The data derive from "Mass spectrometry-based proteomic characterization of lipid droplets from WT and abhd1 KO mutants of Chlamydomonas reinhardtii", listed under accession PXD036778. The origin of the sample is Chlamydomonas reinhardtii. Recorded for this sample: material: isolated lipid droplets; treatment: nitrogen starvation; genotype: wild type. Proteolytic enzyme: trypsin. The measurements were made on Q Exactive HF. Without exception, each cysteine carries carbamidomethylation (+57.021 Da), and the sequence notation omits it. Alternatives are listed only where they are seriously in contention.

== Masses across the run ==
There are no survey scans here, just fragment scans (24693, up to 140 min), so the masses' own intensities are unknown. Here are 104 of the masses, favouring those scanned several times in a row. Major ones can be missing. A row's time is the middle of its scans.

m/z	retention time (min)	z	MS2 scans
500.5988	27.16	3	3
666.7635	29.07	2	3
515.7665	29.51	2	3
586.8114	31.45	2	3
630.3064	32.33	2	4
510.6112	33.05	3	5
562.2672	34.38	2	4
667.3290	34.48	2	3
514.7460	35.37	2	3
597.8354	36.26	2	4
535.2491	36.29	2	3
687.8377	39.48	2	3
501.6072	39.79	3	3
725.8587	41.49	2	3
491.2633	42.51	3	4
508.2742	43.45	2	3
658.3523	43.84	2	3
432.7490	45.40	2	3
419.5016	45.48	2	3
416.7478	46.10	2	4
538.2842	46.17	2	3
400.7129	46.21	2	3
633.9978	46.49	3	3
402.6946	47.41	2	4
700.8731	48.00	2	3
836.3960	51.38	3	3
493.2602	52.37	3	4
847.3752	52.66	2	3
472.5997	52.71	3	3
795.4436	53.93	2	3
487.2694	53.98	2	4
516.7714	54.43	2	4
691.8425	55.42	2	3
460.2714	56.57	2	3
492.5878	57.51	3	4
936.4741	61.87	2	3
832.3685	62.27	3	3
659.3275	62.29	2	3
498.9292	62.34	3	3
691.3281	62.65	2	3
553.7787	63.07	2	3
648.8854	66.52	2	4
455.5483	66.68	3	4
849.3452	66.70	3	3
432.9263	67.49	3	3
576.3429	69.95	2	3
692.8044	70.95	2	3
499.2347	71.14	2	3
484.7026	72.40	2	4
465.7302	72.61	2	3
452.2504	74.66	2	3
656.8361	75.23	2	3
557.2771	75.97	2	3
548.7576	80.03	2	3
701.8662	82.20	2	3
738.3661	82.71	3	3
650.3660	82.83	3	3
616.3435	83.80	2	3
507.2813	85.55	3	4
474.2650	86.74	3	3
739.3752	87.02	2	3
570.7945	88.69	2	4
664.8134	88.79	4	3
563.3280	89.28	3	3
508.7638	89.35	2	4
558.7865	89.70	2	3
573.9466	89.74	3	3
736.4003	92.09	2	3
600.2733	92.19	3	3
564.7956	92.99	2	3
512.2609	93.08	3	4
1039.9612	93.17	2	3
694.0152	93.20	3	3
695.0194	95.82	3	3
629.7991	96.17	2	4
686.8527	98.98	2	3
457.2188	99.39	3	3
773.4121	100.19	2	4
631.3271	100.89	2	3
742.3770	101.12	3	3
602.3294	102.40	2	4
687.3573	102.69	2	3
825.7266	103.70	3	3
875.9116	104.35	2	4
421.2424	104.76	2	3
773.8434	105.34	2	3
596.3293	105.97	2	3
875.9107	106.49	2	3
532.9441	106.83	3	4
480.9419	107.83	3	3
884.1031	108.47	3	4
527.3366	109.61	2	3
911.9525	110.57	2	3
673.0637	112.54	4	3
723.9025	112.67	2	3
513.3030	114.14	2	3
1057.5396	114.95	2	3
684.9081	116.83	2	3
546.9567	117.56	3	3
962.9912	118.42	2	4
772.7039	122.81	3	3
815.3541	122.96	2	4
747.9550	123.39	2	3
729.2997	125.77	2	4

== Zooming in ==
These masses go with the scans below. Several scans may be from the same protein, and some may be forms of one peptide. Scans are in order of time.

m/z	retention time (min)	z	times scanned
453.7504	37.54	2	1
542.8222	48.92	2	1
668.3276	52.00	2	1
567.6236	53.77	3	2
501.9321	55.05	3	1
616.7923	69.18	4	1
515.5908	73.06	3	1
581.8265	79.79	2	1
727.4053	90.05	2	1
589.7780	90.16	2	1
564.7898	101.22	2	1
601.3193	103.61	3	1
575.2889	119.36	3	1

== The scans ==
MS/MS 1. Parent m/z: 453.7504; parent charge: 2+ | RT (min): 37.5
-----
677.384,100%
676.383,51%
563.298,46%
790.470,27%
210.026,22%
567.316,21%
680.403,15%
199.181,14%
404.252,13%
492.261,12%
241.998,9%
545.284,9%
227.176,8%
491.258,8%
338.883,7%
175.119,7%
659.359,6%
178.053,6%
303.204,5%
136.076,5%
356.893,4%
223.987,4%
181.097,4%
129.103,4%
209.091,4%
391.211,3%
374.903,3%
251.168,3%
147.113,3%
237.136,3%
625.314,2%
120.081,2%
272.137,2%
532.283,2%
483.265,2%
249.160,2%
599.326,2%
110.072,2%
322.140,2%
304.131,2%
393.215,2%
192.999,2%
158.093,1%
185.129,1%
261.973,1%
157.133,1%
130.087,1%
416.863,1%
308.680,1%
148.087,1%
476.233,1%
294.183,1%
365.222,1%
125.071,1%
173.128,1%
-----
ID: EPLYTGVK
Confidence in the match: fairly confident, 90%
Protein: ATP synthase subunit alpha (atpA, Q96550)
Interpreted peaks:
-----
677.384,100% (none)
676.383,51% (none)
563.298,46% (none)
790.470,27% (none)
210.026,22% (none)
567.316,21% (y5)
680.403,15% (y6)
199.181,14% (none)
404.252,13% (y4)
492.261,12% (none)
241.998,9% (none)
545.284,9% (none)
227.176,8% (none)
491.258,8% (none)
338.883,7% (none)
175.119,7% (none)
659.359,6% (none)
178.053,6% (none)
303.204,5% (y3)
136.076,5% (immonium Y)
356.893,4% (none)
223.987,4% (none)
181.097,4% (none)
129.103,4% (y1-H2O)
209.091,4% (b2-H2O)
391.211,3% (none)
374.903,3% (none)
251.168,3% (none)
147.113,3% (y1)
237.136,3% (none)
625.314,2% (none)
120.081,2% (none)
272.137,2% (none)
532.283,2% (none)
483.265,2% (none)
249.160,2% (none)
599.326,2% (none)
110.072,2% (none)
322.140,2% (none)
304.131,2% (none)
393.215,2% (none)
192.999,2% (none)
158.093,1% (none)
185.129,1% (none)
261.973,1% (none)
157.133,1% (none)
130.087,1% (y1-NH3)
416.863,1% (none)
308.680,1% (none)
148.087,1% (none)
476.233,1% (none)
294.183,1% (none)
365.222,1% (none)
125.071,1% (none)
173.128,1% (none)
-----

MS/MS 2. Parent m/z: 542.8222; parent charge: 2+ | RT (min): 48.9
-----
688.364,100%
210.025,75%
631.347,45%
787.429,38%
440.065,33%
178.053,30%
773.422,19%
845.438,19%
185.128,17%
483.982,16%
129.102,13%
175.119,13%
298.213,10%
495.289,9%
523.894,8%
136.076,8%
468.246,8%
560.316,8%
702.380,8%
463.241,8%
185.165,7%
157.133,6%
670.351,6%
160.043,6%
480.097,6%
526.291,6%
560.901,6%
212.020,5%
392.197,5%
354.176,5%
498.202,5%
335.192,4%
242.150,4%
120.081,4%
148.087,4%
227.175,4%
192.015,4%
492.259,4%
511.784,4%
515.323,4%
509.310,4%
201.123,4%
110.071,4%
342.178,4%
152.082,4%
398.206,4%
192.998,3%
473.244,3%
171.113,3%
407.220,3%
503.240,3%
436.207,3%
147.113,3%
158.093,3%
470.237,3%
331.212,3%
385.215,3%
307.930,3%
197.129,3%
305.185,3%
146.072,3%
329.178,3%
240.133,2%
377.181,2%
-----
ID: ALLVGPAGATSK
Confidence in the match: confident, 99%
Protein: Nucleosome assembly protein (CHLRE_02g095082v5, A0A2K3E1Q3)
Interpreted peaks:
-----
688.364,100% (y8)
210.025,75% (none)
631.347,45% (y7)
787.429,38% (y9)
440.065,33% (none)
178.053,30% (none)
773.422,19% (none)
845.438,19% (none)
185.128,17% (b2)
483.982,16% (none)
129.102,13% (y1-H2O)
175.119,13% (none)
298.213,10% (b3)
495.289,9% (none)
523.894,8% (none)
136.076,8% (none)
468.246,8% (none)
560.316,8% (none)
702.380,8% (none)
463.241,8% (none)
185.165,7% (none)
157.133,6% (a2)
670.351,6% (y8-H2O)
160.043,6% (none)
480.097,6% (none)
526.291,6% (none)
560.901,6% (none)
212.020,5% (none)
392.197,5% (none)
354.176,5% (none)
498.202,5% (none)
335.192,4% (y3)
242.150,4% (none)
120.081,4% (none)
148.087,4% (none)
227.175,4% (none)
192.015,4% (none)
492.259,4% (none)
511.784,4% (none)
515.323,4% (none)
509.310,4% (none)
201.123,4% (none)
110.071,4% (none)
342.178,4% (none)
152.082,4% (none)
398.206,4% (internal PAGAT)
192.998,3% (none)
473.244,3% (none)
171.113,3% (none)
407.220,3% (none)
503.240,3% (none)
436.207,3% (none)
147.113,3% (y1)
158.093,3% (none)
470.237,3% (none)
331.212,3% (none)
385.215,3% (y9-H2O^2)
307.930,3% (none)
197.129,3% (none)
305.185,3% (none)
146.072,3% (none)
329.178,3% (none)
240.133,2% (none)
377.181,2% (none)
-----

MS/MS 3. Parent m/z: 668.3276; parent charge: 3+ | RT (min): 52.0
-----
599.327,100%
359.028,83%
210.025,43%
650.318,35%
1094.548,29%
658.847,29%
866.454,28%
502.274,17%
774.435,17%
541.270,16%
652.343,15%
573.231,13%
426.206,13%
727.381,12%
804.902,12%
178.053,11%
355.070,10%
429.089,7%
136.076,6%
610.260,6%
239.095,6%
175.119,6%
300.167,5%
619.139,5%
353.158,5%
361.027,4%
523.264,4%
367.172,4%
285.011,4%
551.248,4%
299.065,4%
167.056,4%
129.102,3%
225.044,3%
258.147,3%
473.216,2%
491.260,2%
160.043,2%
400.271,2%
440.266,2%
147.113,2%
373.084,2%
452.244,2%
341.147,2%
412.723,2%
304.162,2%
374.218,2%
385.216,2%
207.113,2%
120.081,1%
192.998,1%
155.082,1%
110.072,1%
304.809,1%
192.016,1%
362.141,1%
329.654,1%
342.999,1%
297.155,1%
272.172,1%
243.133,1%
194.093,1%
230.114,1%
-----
ID: SRPVGPSGGALDM(+15.99)YPGAAAGR
Confidence in the match: fairly confident, 90%
Protein: ABC transmembrane type-1 domain-containing protein (CHLRE_03g160953v5, A0A2K3DWD8)
Interpreted peaks:
-----
599.327,100% (y7)
359.028,83% (none)
210.025,43% (none)
650.318,35% (none)
1094.548,29% (b12)
658.847,29% (none)
866.454,28% (b10)
502.274,17% (y6)
774.435,17% (none)
541.270,16% (none)
652.343,15% (none)
573.231,13% (none)
426.206,13% (none)
727.381,12% (none)
804.902,12% (none)
178.053,11% (none)
355.070,10% (none)
429.089,7% (none)
136.076,6% (immonium Y)
610.260,6% (none)
239.095,6% (none)
175.119,6% (y1)
300.167,5% (y7^2)
619.139,5% (none)
353.158,5% (none)
361.027,4% (none)
523.264,4% (none)
367.172,4% (none)
285.011,4% (none)
551.248,4% (none)
299.065,4% (none)
167.056,4% (none)
129.102,3% (none)
225.044,3% (none)
258.147,3% (none)
473.216,2% (none)
491.260,2% (none)
160.043,2% (none)
400.271,2% (none)
440.266,2% (b4)
147.113,2% (none)
373.084,2% (none)
452.244,2% (none)
341.147,2% (none)
412.723,2% (none)
304.162,2% (none)
374.218,2% (y4)
385.216,2% (none)
207.113,2% (none)
120.081,1% (none)
192.998,1% (none)
155.082,1% (none)
110.072,1% (none)
304.809,1% (none)
192.016,1% (none)
362.141,1% (none)
329.654,1% (none)
342.999,1% (none)
297.155,1% (internal PGAA)
272.172,1% (none)
243.133,1% (none)
194.093,1% (none)
230.114,1% (none)
-----

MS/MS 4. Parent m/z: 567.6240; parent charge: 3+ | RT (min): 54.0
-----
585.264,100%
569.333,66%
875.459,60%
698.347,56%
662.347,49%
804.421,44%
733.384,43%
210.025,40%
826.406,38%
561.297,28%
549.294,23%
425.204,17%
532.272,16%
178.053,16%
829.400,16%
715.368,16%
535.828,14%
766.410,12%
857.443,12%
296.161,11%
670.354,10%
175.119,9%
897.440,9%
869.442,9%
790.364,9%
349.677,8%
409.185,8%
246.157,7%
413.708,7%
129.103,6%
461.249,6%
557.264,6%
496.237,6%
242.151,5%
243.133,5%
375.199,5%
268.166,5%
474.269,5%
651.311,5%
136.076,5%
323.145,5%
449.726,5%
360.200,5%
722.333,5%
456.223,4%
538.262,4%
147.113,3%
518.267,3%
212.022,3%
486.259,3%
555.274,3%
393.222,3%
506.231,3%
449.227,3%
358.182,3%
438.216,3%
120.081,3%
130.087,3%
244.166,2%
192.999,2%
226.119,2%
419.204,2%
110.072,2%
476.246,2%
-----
ID: RDPSELQAAATSVEAR
Confidence in the match: confident, 99%
Protein: Mitochondrial NADH:ubiquinone oxidoreductase 16 kDa subunit (CHLRE_08g378050v5, Q6QAY0)
Interpreted peaks:
-----
585.264,100% (b5)
569.333,66% (none)
875.459,60% (y9)
698.347,56% (b6)
662.347,49% (y6)
804.421,44% (y8)
733.384,43% (y7)
210.025,40% (none)
826.406,38% (b7)
561.297,28% (y5)
549.294,23% (none)
425.204,17% (none)
532.272,16% (none)
178.053,16% (none)
829.400,16% (none)
715.368,16% (y14^2)
535.828,14% (none)
766.410,12% (none)
857.443,12% (y9-H2O)
296.161,11% (none)
670.354,10% (a6)
175.119,9% (y1)
897.440,9% (b8)
869.442,9% (none)
790.364,9% (none)
349.677,8% (b6^2)
409.185,8% (none)
246.157,7% (y2)
413.708,7% (b7^2)
129.103,6% (none)
461.249,6% (none)
557.264,6% (none)
496.237,6% (none)
242.151,5% (internal LQ)
243.133,5% (internal EL)
375.199,5% (y3)
268.166,5% (none)
474.269,5% (y4)
651.311,5% (none)
136.076,5% (none)
323.145,5% (none)
449.726,5% (none)
360.200,5% (none)
722.333,5% (none)
456.223,4% (b4)
538.262,4% (none)
147.113,3% (none)
518.267,3% (none)
212.022,3% (none)
486.259,3% (none)
555.274,3% (internal PSELQ)
393.222,3% (none)
506.231,3% (none)
449.227,3% (b8^2)
358.182,3% (none)
438.216,3% (none)
120.081,3% (none)
130.087,3% (none)
244.166,2% (none)
192.999,2% (none)
226.119,2% (none)
419.204,2% (none)
110.072,2% (none)
476.246,2% (none)
-----

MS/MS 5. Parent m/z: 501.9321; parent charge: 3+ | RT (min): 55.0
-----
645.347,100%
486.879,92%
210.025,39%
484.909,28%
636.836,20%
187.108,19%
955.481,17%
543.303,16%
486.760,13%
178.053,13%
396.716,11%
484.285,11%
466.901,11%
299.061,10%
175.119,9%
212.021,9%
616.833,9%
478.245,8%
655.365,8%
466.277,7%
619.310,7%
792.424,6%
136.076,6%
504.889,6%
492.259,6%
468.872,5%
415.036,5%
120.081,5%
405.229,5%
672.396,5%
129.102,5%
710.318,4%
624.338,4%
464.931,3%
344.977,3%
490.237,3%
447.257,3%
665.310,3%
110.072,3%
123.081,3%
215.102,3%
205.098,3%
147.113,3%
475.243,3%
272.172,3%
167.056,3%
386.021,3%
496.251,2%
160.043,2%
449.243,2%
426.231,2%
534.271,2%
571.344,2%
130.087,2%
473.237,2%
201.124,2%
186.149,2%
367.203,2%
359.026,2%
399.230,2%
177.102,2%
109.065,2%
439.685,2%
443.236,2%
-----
ID: DVGFIYHNNRLR
Confidence in the match: confident, 99%
Protein: Putative NADH:ubiquinone oxidoreductase 17.8 kDa subunit (CHLRE_12g555150v5, Q6V505)
Interpreted peaks:
-----
645.347,100% (y10^2)
486.879,92% (none)
210.025,39% (none)
484.909,28% (none)
636.836,20% (y10-NH3^2)
187.108,19% (a2)
955.481,17% (y7-NH3)
543.303,16% (y8^2)
486.760,13% (y7^2)
178.053,13% (none)
396.716,11% (y6-NH3^2)
484.285,11% (none)
466.901,11% (none)
299.061,10% (none)
175.119,9% (y1)
212.021,9% (none)
616.833,9% (y9^2)
478.245,8% (y7-NH3^2)
655.365,8% (y5-NH3)
466.277,7% (none)
619.310,7% (none)
792.424,6% (y6-NH3)
136.076,6% (immonium Y)
504.889,6% (none)
492.259,6% (none)
468.872,5% (none)
415.036,5% (none)
120.081,5% (immonium F)
405.229,5% (y6^2)
672.396,5% (y5)
129.102,5% (none)
710.318,4% (none)
624.338,4% (none)
464.931,3% (none)
344.977,3% (none)
490.237,3% (none)
447.257,3% (none)
665.310,3% (none)
110.072,3% (immonium H)
123.081,3% (none)
215.102,3% (b2)
205.098,3% (internal GF)
147.113,3% (none)
475.243,3% (none)
272.172,3% (none)
167.056,3% (none)
386.021,3% (none)
496.251,2% (parent-NH3^3)
160.043,2% (none)
449.243,2% (none)
426.231,2% (none)
534.271,2% (none)
571.344,2% (none)
130.087,2% (none)
473.237,2% (none)
201.124,2% (none)
186.149,2% (none)
367.203,2% (none)
359.026,2% (none)
399.230,2% (none)
177.102,2% (internal GF-CO)
109.065,2% (none)
439.685,2% (none)
443.236,2% (none)
-----

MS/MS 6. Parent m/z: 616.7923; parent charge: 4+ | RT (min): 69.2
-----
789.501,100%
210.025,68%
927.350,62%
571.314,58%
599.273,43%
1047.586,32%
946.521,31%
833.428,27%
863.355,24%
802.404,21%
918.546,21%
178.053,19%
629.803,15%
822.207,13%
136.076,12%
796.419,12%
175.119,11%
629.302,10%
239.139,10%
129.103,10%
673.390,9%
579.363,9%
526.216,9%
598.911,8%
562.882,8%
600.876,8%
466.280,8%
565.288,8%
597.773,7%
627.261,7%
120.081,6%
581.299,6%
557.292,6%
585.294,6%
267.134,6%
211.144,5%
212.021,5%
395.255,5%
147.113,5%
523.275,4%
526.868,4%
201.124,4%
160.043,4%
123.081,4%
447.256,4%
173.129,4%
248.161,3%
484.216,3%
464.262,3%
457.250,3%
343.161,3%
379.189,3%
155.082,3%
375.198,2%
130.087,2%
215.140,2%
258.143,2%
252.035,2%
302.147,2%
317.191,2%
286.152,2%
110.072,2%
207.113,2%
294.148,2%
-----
ID: ERTM(+15.99)YDDYAANAEEPIIYKR
Confidence in the match: fairly confident, 90%
Protein: Mitochondrial NADH:ubiquinone oxidoreductase 16 kDa subunit (CHLRE_08g378050v5, Q6QAY0)
Interpreted peaks:
-----
789.501,100% (y6)
210.025,68% (none)
927.350,62% (b7)
571.314,58% (none)
599.273,43% (none)
1047.586,32% (y8)
946.521,31% (none)
833.428,27% (none)
863.355,24% (b7-CH4SO)
802.404,21% (none)
918.546,21% (y7)
178.053,19% (none)
629.803,15% (none)
822.207,13% (none)
136.076,12% (immonium Y)
796.419,12% (none)
175.119,11% (y1)
629.302,10% (none)
239.139,10% (none)
129.103,10% (none)
673.390,9% (none)
579.363,9% (y4)
526.216,9% (none)
598.911,8% (none)
562.882,8% (none)
600.876,8% (none)
466.280,8% (y3)
565.288,8% (none)
597.773,7% (none)
627.261,7% (none)
120.081,6% (none)
581.299,6% (none)
557.292,6% (none)
585.294,6% (none)
267.134,6% (none)
211.144,5% (none)
212.021,5% (none)
395.255,5% (y6^2)
147.113,5% (none)
523.275,4% (none)
526.868,4% (none)
201.124,4% (none)
160.043,4% (none)
123.081,4% (none)
447.256,4% (none)
173.129,4% (none)
248.161,3% (none)
484.216,3% (none)
464.262,3% (none)
457.250,3% (none)
343.161,3% (none)
379.189,3% (none)
155.082,3% (none)
375.198,2% (none)
130.087,2% (none)
215.140,2% (none)
258.143,2% (none)
252.035,2% (none)
302.147,2% (none)
317.191,2% (none)
286.152,2% (b2)
110.072,2% (none)
207.113,2% (none)
294.148,2% (none)
-----

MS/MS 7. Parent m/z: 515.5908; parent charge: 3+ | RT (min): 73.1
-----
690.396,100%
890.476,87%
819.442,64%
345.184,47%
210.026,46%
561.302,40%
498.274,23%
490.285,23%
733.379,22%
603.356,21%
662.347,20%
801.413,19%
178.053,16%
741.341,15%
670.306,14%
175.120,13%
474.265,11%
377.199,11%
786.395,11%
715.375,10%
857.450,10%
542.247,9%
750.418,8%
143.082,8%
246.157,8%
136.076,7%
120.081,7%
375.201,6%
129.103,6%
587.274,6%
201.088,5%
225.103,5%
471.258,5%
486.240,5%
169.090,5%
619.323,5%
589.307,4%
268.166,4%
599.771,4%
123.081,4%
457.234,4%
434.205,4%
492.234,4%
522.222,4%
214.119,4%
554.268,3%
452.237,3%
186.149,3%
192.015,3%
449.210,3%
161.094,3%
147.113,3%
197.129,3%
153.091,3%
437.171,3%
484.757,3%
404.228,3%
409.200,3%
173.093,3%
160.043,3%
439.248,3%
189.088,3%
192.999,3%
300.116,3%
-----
Against scan 4, the neutral mass is about 156.10 Da lighter. Shared peaks include scan 4's y1, y2, y3, y4, y5, y6, y7 and y14^2. Shifted by that mass: that scan's b4 to 300.116 (b3 here), b6 to 542.247 (b5 here), b7 to 670.306 (b6 here), b8 to 741.341 (b7 here).
ID: DPSELQAAATSVEAR
Confidence in the match: confident, 99%
Protein: Mitochondrial NADH:ubiquinone oxidoreductase 16 kDa subunit (CHLRE_08g378050v5, Q6QAY0)
Interpreted peaks:
-----
690.396,100% (none)
890.476,87% (none)
819.442,64% (none)
345.184,47% (none)
210.026,46% (none)
561.302,40% (y5)
498.274,23% (none)
490.285,23% (none)
733.379,22% (y7)
603.356,21% (none)
662.347,20% (y6)
801.413,19% (none)
178.053,16% (none)
741.341,15% (b7)
670.306,14% (b6)
175.120,13% (y1)
474.265,11% (y4)
377.199,11% (none)
786.395,11% (none)
715.375,10% (y14^2)
857.450,10% (y9-H2O)
542.247,9% (b5)
750.418,8% (none)
143.082,8% (none)
246.157,8% (y2)
136.076,7% (none)
120.081,7% (none)
375.201,6% (y3)
129.103,6% (none)
587.274,6% (none)
201.088,5% (none)
225.103,5% (none)
471.258,5% (none)
486.240,5% (none)
169.090,5% (none)
619.323,5% (none)
589.307,4% (none)
268.166,4% (none)
599.771,4% (none)
123.081,4% (none)
457.234,4% (y4-NH3)
434.205,4% (none)
492.234,4% (none)
522.222,4% (none)
214.119,4% (internal AAA)
554.268,3% (none)
452.237,3% (none)
186.149,3% (none)
192.015,3% (none)
449.210,3% (none)
161.094,3% (none)
147.113,3% (none)
197.129,3% (none)
153.091,3% (none)
437.171,3% (none)
484.757,3% (none)
404.228,3% (none)
409.200,3% (none)
173.093,3% (none)
160.043,3% (none)
439.248,3% (none)
189.088,3% (none)
192.999,3% (none)
300.116,3% (b3)
-----

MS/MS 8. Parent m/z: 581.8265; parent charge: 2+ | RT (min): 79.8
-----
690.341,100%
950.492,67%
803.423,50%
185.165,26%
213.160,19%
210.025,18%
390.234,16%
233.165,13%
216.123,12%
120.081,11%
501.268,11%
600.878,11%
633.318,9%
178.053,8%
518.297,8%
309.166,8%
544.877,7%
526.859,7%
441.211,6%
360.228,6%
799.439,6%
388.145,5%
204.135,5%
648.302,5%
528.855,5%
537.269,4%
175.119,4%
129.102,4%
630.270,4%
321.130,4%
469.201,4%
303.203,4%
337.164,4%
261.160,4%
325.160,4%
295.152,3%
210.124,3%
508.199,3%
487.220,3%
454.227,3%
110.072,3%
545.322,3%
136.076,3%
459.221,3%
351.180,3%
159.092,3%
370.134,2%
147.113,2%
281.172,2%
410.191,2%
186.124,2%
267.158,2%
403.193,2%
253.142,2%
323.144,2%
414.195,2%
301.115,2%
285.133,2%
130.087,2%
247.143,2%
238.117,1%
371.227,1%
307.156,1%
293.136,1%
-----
ID: LVFLGDQSVGK
Confidence in the match: confident, 99%
Protein: Uncharacterized protein (CHLRE_01g047550v5, A8HN42)
Interpreted peaks:
-----
690.341,100% (y7)
950.492,67% (y9)
803.423,50% (y8)
185.165,26% (a2)
213.160,19% (b2)
210.025,18% (none)
390.234,16% (y4)
233.165,13% (internal FL-CO)
216.123,12% (none)
120.081,11% (immonium F)
501.268,11% (y5-NH3)
600.878,11% (none)
633.318,9% (y6)
178.053,8% (none)
518.297,8% (y5)
309.166,8% (none)
544.877,7% (none)
526.859,7% (none)
441.211,6% (none)
360.228,6% (b3)
799.439,6% (none)
388.145,5% (internal GDQS)
204.135,5% (y2)
648.302,5% (none)
528.855,5% (none)
537.269,4% (none)
175.119,4% (none)
129.102,4% (y1-H2O)
630.270,4% (none)
321.130,4% (none)
469.201,4% (none)
303.203,4% (y3)
337.164,4% (y7-NH3^2)
261.160,4% (internal FL)
325.160,4% (none)
295.152,3% (none)
210.124,3% (none)
508.199,3% (none)
487.220,3% (none)
454.227,3% (none)
110.072,3% (none)
545.322,3% (none)
136.076,3% (none)
459.221,3% (none)
351.180,3% (none)
159.092,3% (none)
370.134,2% (none)
147.113,2% (y1)
281.172,2% (none)
410.191,2% (none)
186.124,2% (y2-H2O)
267.158,2% (none)
403.193,2% (none)
253.142,2% (none)
323.144,2% (none)
414.195,2% (none)
301.115,2% (internal GDQ)
285.133,2% (none)
130.087,2% (y1-NH3)
247.143,2% (internal VF)
238.117,1% (none)
371.227,1% (none)
307.156,1% (none)
293.136,1% (none)
-----

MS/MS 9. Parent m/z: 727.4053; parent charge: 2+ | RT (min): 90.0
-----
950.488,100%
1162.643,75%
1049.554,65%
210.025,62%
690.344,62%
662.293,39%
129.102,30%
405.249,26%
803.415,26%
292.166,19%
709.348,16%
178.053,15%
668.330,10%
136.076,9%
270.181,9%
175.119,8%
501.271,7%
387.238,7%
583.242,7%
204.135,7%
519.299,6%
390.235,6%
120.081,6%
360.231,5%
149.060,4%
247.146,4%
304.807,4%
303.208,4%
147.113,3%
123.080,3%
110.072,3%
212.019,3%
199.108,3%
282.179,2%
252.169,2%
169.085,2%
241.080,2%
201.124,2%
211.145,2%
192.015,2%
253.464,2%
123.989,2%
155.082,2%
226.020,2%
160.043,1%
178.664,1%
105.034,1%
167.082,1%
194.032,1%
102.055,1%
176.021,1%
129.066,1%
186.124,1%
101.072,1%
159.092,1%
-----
Compared with scan 8, this peptide measures about 291.16 Da heavier. The peaks in common include that scan's y1, y2, y3, y4, y7, y8 and y9.
ID: YKLVFLGDQSVGK
Confidence in the match: confident, 99%
Protein: Uncharacterized protein (CHLRE_01g047550v5, A8HN42)
Interpreted peaks:
-----
950.488,100% (y9)
1162.643,75% (y11)
1049.554,65% (y10)
210.025,62% (none)
690.344,62% (y7)
662.293,39% (none)
129.102,30% (y1-H2O)
405.249,26% (b3)
803.415,26% (y8)
292.166,19% (b2)
709.348,16% (none)
178.053,15% (none)
668.330,10% (none)
136.076,9% (immonium Y)
270.181,9% (none)
175.119,8% (none)
501.271,7% (y5-NH3)
387.238,7% (b3-H2O)
583.242,7% (none)
204.135,7% (y2)
519.299,6% (none)
390.235,6% (y4)
120.081,6% (immonium F)
360.231,5% (internal LVF)
149.060,4% (none)
247.146,4% (internal VF)
304.807,4% (none)
303.208,4% (y3)
147.113,3% (y1)
123.080,3% (none)
110.072,3% (none)
212.019,3% (none)
199.108,3% (none)
282.179,2% (none)
252.169,2% (none)
169.085,2% (none)
241.080,2% (none)
201.124,2% (none)
211.145,2% (none)
192.015,2% (none)
253.464,2% (none)
123.989,2% (none)
155.082,2% (none)
226.020,2% (none)
160.043,1% (none)
178.664,1% (none)
105.034,1% (none)
167.082,1% (none)
194.032,1% (none)
102.055,1% (none)
176.021,1% (none)
129.066,1% (none)
186.124,1% (y2-H2O)
101.072,1% (immonium Q)
159.092,1% (none)
-----

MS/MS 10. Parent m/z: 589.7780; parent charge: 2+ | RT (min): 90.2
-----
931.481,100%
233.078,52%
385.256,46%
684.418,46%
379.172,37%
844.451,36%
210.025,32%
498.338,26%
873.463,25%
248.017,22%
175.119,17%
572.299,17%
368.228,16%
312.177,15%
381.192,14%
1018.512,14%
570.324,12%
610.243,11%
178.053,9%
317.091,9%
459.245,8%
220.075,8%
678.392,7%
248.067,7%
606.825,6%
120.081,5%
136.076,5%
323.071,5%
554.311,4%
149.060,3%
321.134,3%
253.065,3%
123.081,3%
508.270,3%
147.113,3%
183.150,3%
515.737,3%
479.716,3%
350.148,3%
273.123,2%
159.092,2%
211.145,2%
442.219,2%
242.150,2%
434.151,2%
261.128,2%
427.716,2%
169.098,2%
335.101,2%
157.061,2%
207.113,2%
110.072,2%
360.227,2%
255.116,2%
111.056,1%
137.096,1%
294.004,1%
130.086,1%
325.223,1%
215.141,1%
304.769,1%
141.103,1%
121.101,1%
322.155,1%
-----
ID: CSSCWLPLR
Confidence in the match: confident, 99%
Protein: RING-type domain-containing protein (CHLRE_06g305550v5, A0A2K3DRB1)
Interpreted peaks:
-----
931.481,100% (y7)
233.078,52% (none)
385.256,46% (y3)
684.418,46% (y5)
379.172,37% (none)
844.451,36% (y6)
210.025,32% (none)
498.338,26% (y4)
873.463,25% (none)
248.017,22% (none)
175.119,17% (y1)
572.299,17% (none)
368.228,16% (y3-NH3)
312.177,15% (none)
381.192,14% (none)
1018.512,14% (y8)
570.324,12% (none)
610.243,11% (none)
178.053,9% (none)
317.091,9% (b3-H2O)
459.245,8% (none)
220.075,8% (a2)
678.392,7% (none)
248.067,7% (b2)
606.825,6% (none)
120.081,5% (none)
136.076,5% (none)
323.071,5% (none)
554.311,4% (none)
149.060,3% (none)
321.134,3% (none)
253.065,3% (none)
123.081,3% (none)
508.270,3% (none)
147.113,3% (none)
183.150,3% (internal LP-CO)
515.737,3% (none)
479.716,3% (none)
350.148,3% (none)
273.123,2% (none)
159.092,2% (immonium W)
211.145,2% (internal LP)
442.219,2% (none)
242.150,2% (none)
434.151,2% (internal SCW)
261.128,2% (none)
427.716,2% (none)
169.098,2% (none)
335.101,2% (b3)
157.061,2% (none)
207.113,2% (none)
110.072,2% (none)
360.227,2% (none)
255.116,2% (none)
111.056,1% (none)
137.096,1% (none)
294.004,1% (none)
130.086,1% (none)
325.223,1% (none)
215.141,1% (none)
304.769,1% (none)
141.103,1% (none)
121.101,1% (none)
322.155,1% (none)
-----

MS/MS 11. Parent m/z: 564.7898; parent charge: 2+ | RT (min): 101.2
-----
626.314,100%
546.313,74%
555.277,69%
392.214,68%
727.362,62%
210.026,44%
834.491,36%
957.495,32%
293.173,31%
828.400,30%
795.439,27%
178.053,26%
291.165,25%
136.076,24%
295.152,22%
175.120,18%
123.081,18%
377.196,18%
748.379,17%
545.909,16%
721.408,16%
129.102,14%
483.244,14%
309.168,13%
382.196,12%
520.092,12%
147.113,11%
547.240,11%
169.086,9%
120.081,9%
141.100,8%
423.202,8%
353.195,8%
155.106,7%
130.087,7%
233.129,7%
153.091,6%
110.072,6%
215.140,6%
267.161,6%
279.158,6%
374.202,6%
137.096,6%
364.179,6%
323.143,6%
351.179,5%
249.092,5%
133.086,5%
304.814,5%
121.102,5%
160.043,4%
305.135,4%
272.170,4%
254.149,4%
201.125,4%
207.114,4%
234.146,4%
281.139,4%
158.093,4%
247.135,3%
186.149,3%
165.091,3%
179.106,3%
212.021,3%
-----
ID: no confident match

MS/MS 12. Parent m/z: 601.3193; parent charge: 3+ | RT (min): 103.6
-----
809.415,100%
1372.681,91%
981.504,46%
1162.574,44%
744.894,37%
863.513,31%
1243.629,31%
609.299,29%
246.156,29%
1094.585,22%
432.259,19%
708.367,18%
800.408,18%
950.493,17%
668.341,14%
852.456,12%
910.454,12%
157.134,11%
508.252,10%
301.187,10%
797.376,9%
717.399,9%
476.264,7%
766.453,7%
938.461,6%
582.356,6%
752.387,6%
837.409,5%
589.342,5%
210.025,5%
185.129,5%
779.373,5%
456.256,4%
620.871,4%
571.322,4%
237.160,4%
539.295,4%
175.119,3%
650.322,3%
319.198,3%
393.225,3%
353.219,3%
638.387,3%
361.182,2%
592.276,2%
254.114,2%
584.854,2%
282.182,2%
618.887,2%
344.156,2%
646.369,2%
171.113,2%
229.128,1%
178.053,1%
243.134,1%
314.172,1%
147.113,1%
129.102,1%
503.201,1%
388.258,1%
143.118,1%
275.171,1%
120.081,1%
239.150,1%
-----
ID: ALEAVRPDELVTFDAR
Confidence in the match: confident, 99%
Protein: N-acetylglucosaminylphosphatidylinositol deacetylase (CHLRE_06g300100v5, A0A2K3DQW6)
Interpreted peaks:
-----
809.415,100% (y14^2)
1372.681,91% (none)
981.504,46% (b9)
1162.574,44% (y10)
744.894,37% (y13^2)
863.513,31% (none)
1243.629,31% (none)
609.299,29% (y5)
246.156,29% (y2)
1094.585,22% (b10)
432.259,19% (none)
708.367,18% (y6)
800.408,18% (y14-H2O^2)
950.493,17% (y8)
668.341,14% (none)
852.456,12% (b8)
910.454,12% (none)
157.134,11% (a2)
508.252,10% (y4)
301.187,10% (none)
797.376,9% (none)
717.399,9% (none)
476.264,7% (none)
766.453,7% (none)
938.461,6% (none)
582.356,6% (none)
752.387,6% (none)
837.409,5% (none)
589.342,5% (none)
210.025,5% (none)
185.129,5% (b2)
779.373,5% (none)
456.256,4% (internal EAVR)
620.871,4% (none)
571.322,4% (none)
237.160,4% (none)
539.295,4% (none)
175.119,3% (y1)
650.322,3% (none)
319.198,3% (none)
393.225,3% (none)
353.219,3% (none)
638.387,3% (none)
361.182,2% (y3)
592.276,2% (y5-NH3)
254.114,2% (none)
584.854,2% (none)
282.182,2% (none)
618.887,2% (none)
344.156,2% (y3-NH3)
646.369,2% (none)
171.113,2% (internal AV)
229.128,1% (y2-NH3)
178.053,1% (none)
243.134,1% (internal LE)
314.172,1% (b3)
147.113,1% (none)
129.102,1% (none)
503.201,1% (none)
388.258,1% (none)
143.118,1% (internal AV-CO)
275.171,1% (none)
120.081,1% (immonium F)
239.150,1% (none)
-----

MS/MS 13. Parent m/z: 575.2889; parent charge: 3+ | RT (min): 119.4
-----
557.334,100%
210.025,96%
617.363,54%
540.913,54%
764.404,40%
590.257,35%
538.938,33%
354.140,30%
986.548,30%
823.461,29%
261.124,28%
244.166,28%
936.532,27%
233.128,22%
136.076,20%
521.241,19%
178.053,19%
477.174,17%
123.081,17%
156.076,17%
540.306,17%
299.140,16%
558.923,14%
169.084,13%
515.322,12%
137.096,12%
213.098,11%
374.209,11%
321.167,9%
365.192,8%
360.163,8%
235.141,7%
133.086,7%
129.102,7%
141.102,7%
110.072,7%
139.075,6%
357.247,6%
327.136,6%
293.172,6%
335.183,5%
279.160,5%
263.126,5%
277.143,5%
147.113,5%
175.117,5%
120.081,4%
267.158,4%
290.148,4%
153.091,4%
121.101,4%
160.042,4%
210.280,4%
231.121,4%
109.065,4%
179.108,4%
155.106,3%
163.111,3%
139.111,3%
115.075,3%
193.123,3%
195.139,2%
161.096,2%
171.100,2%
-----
ID: not identified
Some peaks fit a peptide that may have been co-isolated: SM(+15.99)QNLANALM(+15.99)PYLPK/3 at m/z 574.95, with y1 147.113, y2 244.166, y3 357.247, b4 477.174, b5 590.257, y5 617.363, y6 764.404

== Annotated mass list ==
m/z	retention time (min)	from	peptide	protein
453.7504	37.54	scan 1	EPLYTGVK	atpA
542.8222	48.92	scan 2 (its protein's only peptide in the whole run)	ALLVGPAGATSK	Nucleosome assembly protein (A0A2K3E1Q3) (rests on one peptide)
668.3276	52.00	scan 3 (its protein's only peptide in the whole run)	SRPVGPSGGALDM(+15.99)YPGAAAGR	ABC transmembrane type-1 domain-containing protein (A0A2K3DWD8) (rests on one peptide)
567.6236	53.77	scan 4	RDPSELQAAATSVEAR	Mitochondrial NADH:ubiquinone oxidoreductase 16 kDa subunit (Q6QAY0)
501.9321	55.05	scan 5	DVGFIYHNNRLR	Putative NADH:ubiquinone oxidoreductase 17.8 kDa subunit (Q6V505)
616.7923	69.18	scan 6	ERTM(+15.99)YDDYAANAEEPIIYKR	Mitochondrial NADH:ubiquinone oxidoreductase 16 kDa subunit (Q6QAY0)
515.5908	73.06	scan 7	DPSELQAAATSVEAR	Mitochondrial NADH:ubiquinone oxidoreductase 16 kDa subunit (Q6QAY0)
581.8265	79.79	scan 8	LVFLGDQSVGK	Uncharacterized protein (A8HN42)
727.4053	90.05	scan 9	YKLVFLGDQSVGK	Uncharacterized protein (A8HN42)
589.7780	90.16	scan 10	CSSCWLPLR	RING-type domain-containing protein (A0A2K3DRB1)
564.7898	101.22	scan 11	unassigned	-
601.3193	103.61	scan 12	ALEAVRPDELVTFDAR	N-acetylglucosaminylphosphatidylinositol deacetylase (A0A2K3DQW6)
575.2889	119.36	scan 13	unassigned	-

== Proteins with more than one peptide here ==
- Scans 4, 6 and 7: 3 peptides of Mitochondrial NADH:ubiquinone oxidoreductase 16 kDa subunit (CHLRE_08g378050v5, Q6QAY0). These scans cover residues 46-65 and 102-117 of its 130 residues.
- Scans 8 and 9: 2 peptides of Uncharacterized protein (CHLRE_01g047550v5, A8HN42). These scans cover residues 12-24 of its 211 residues.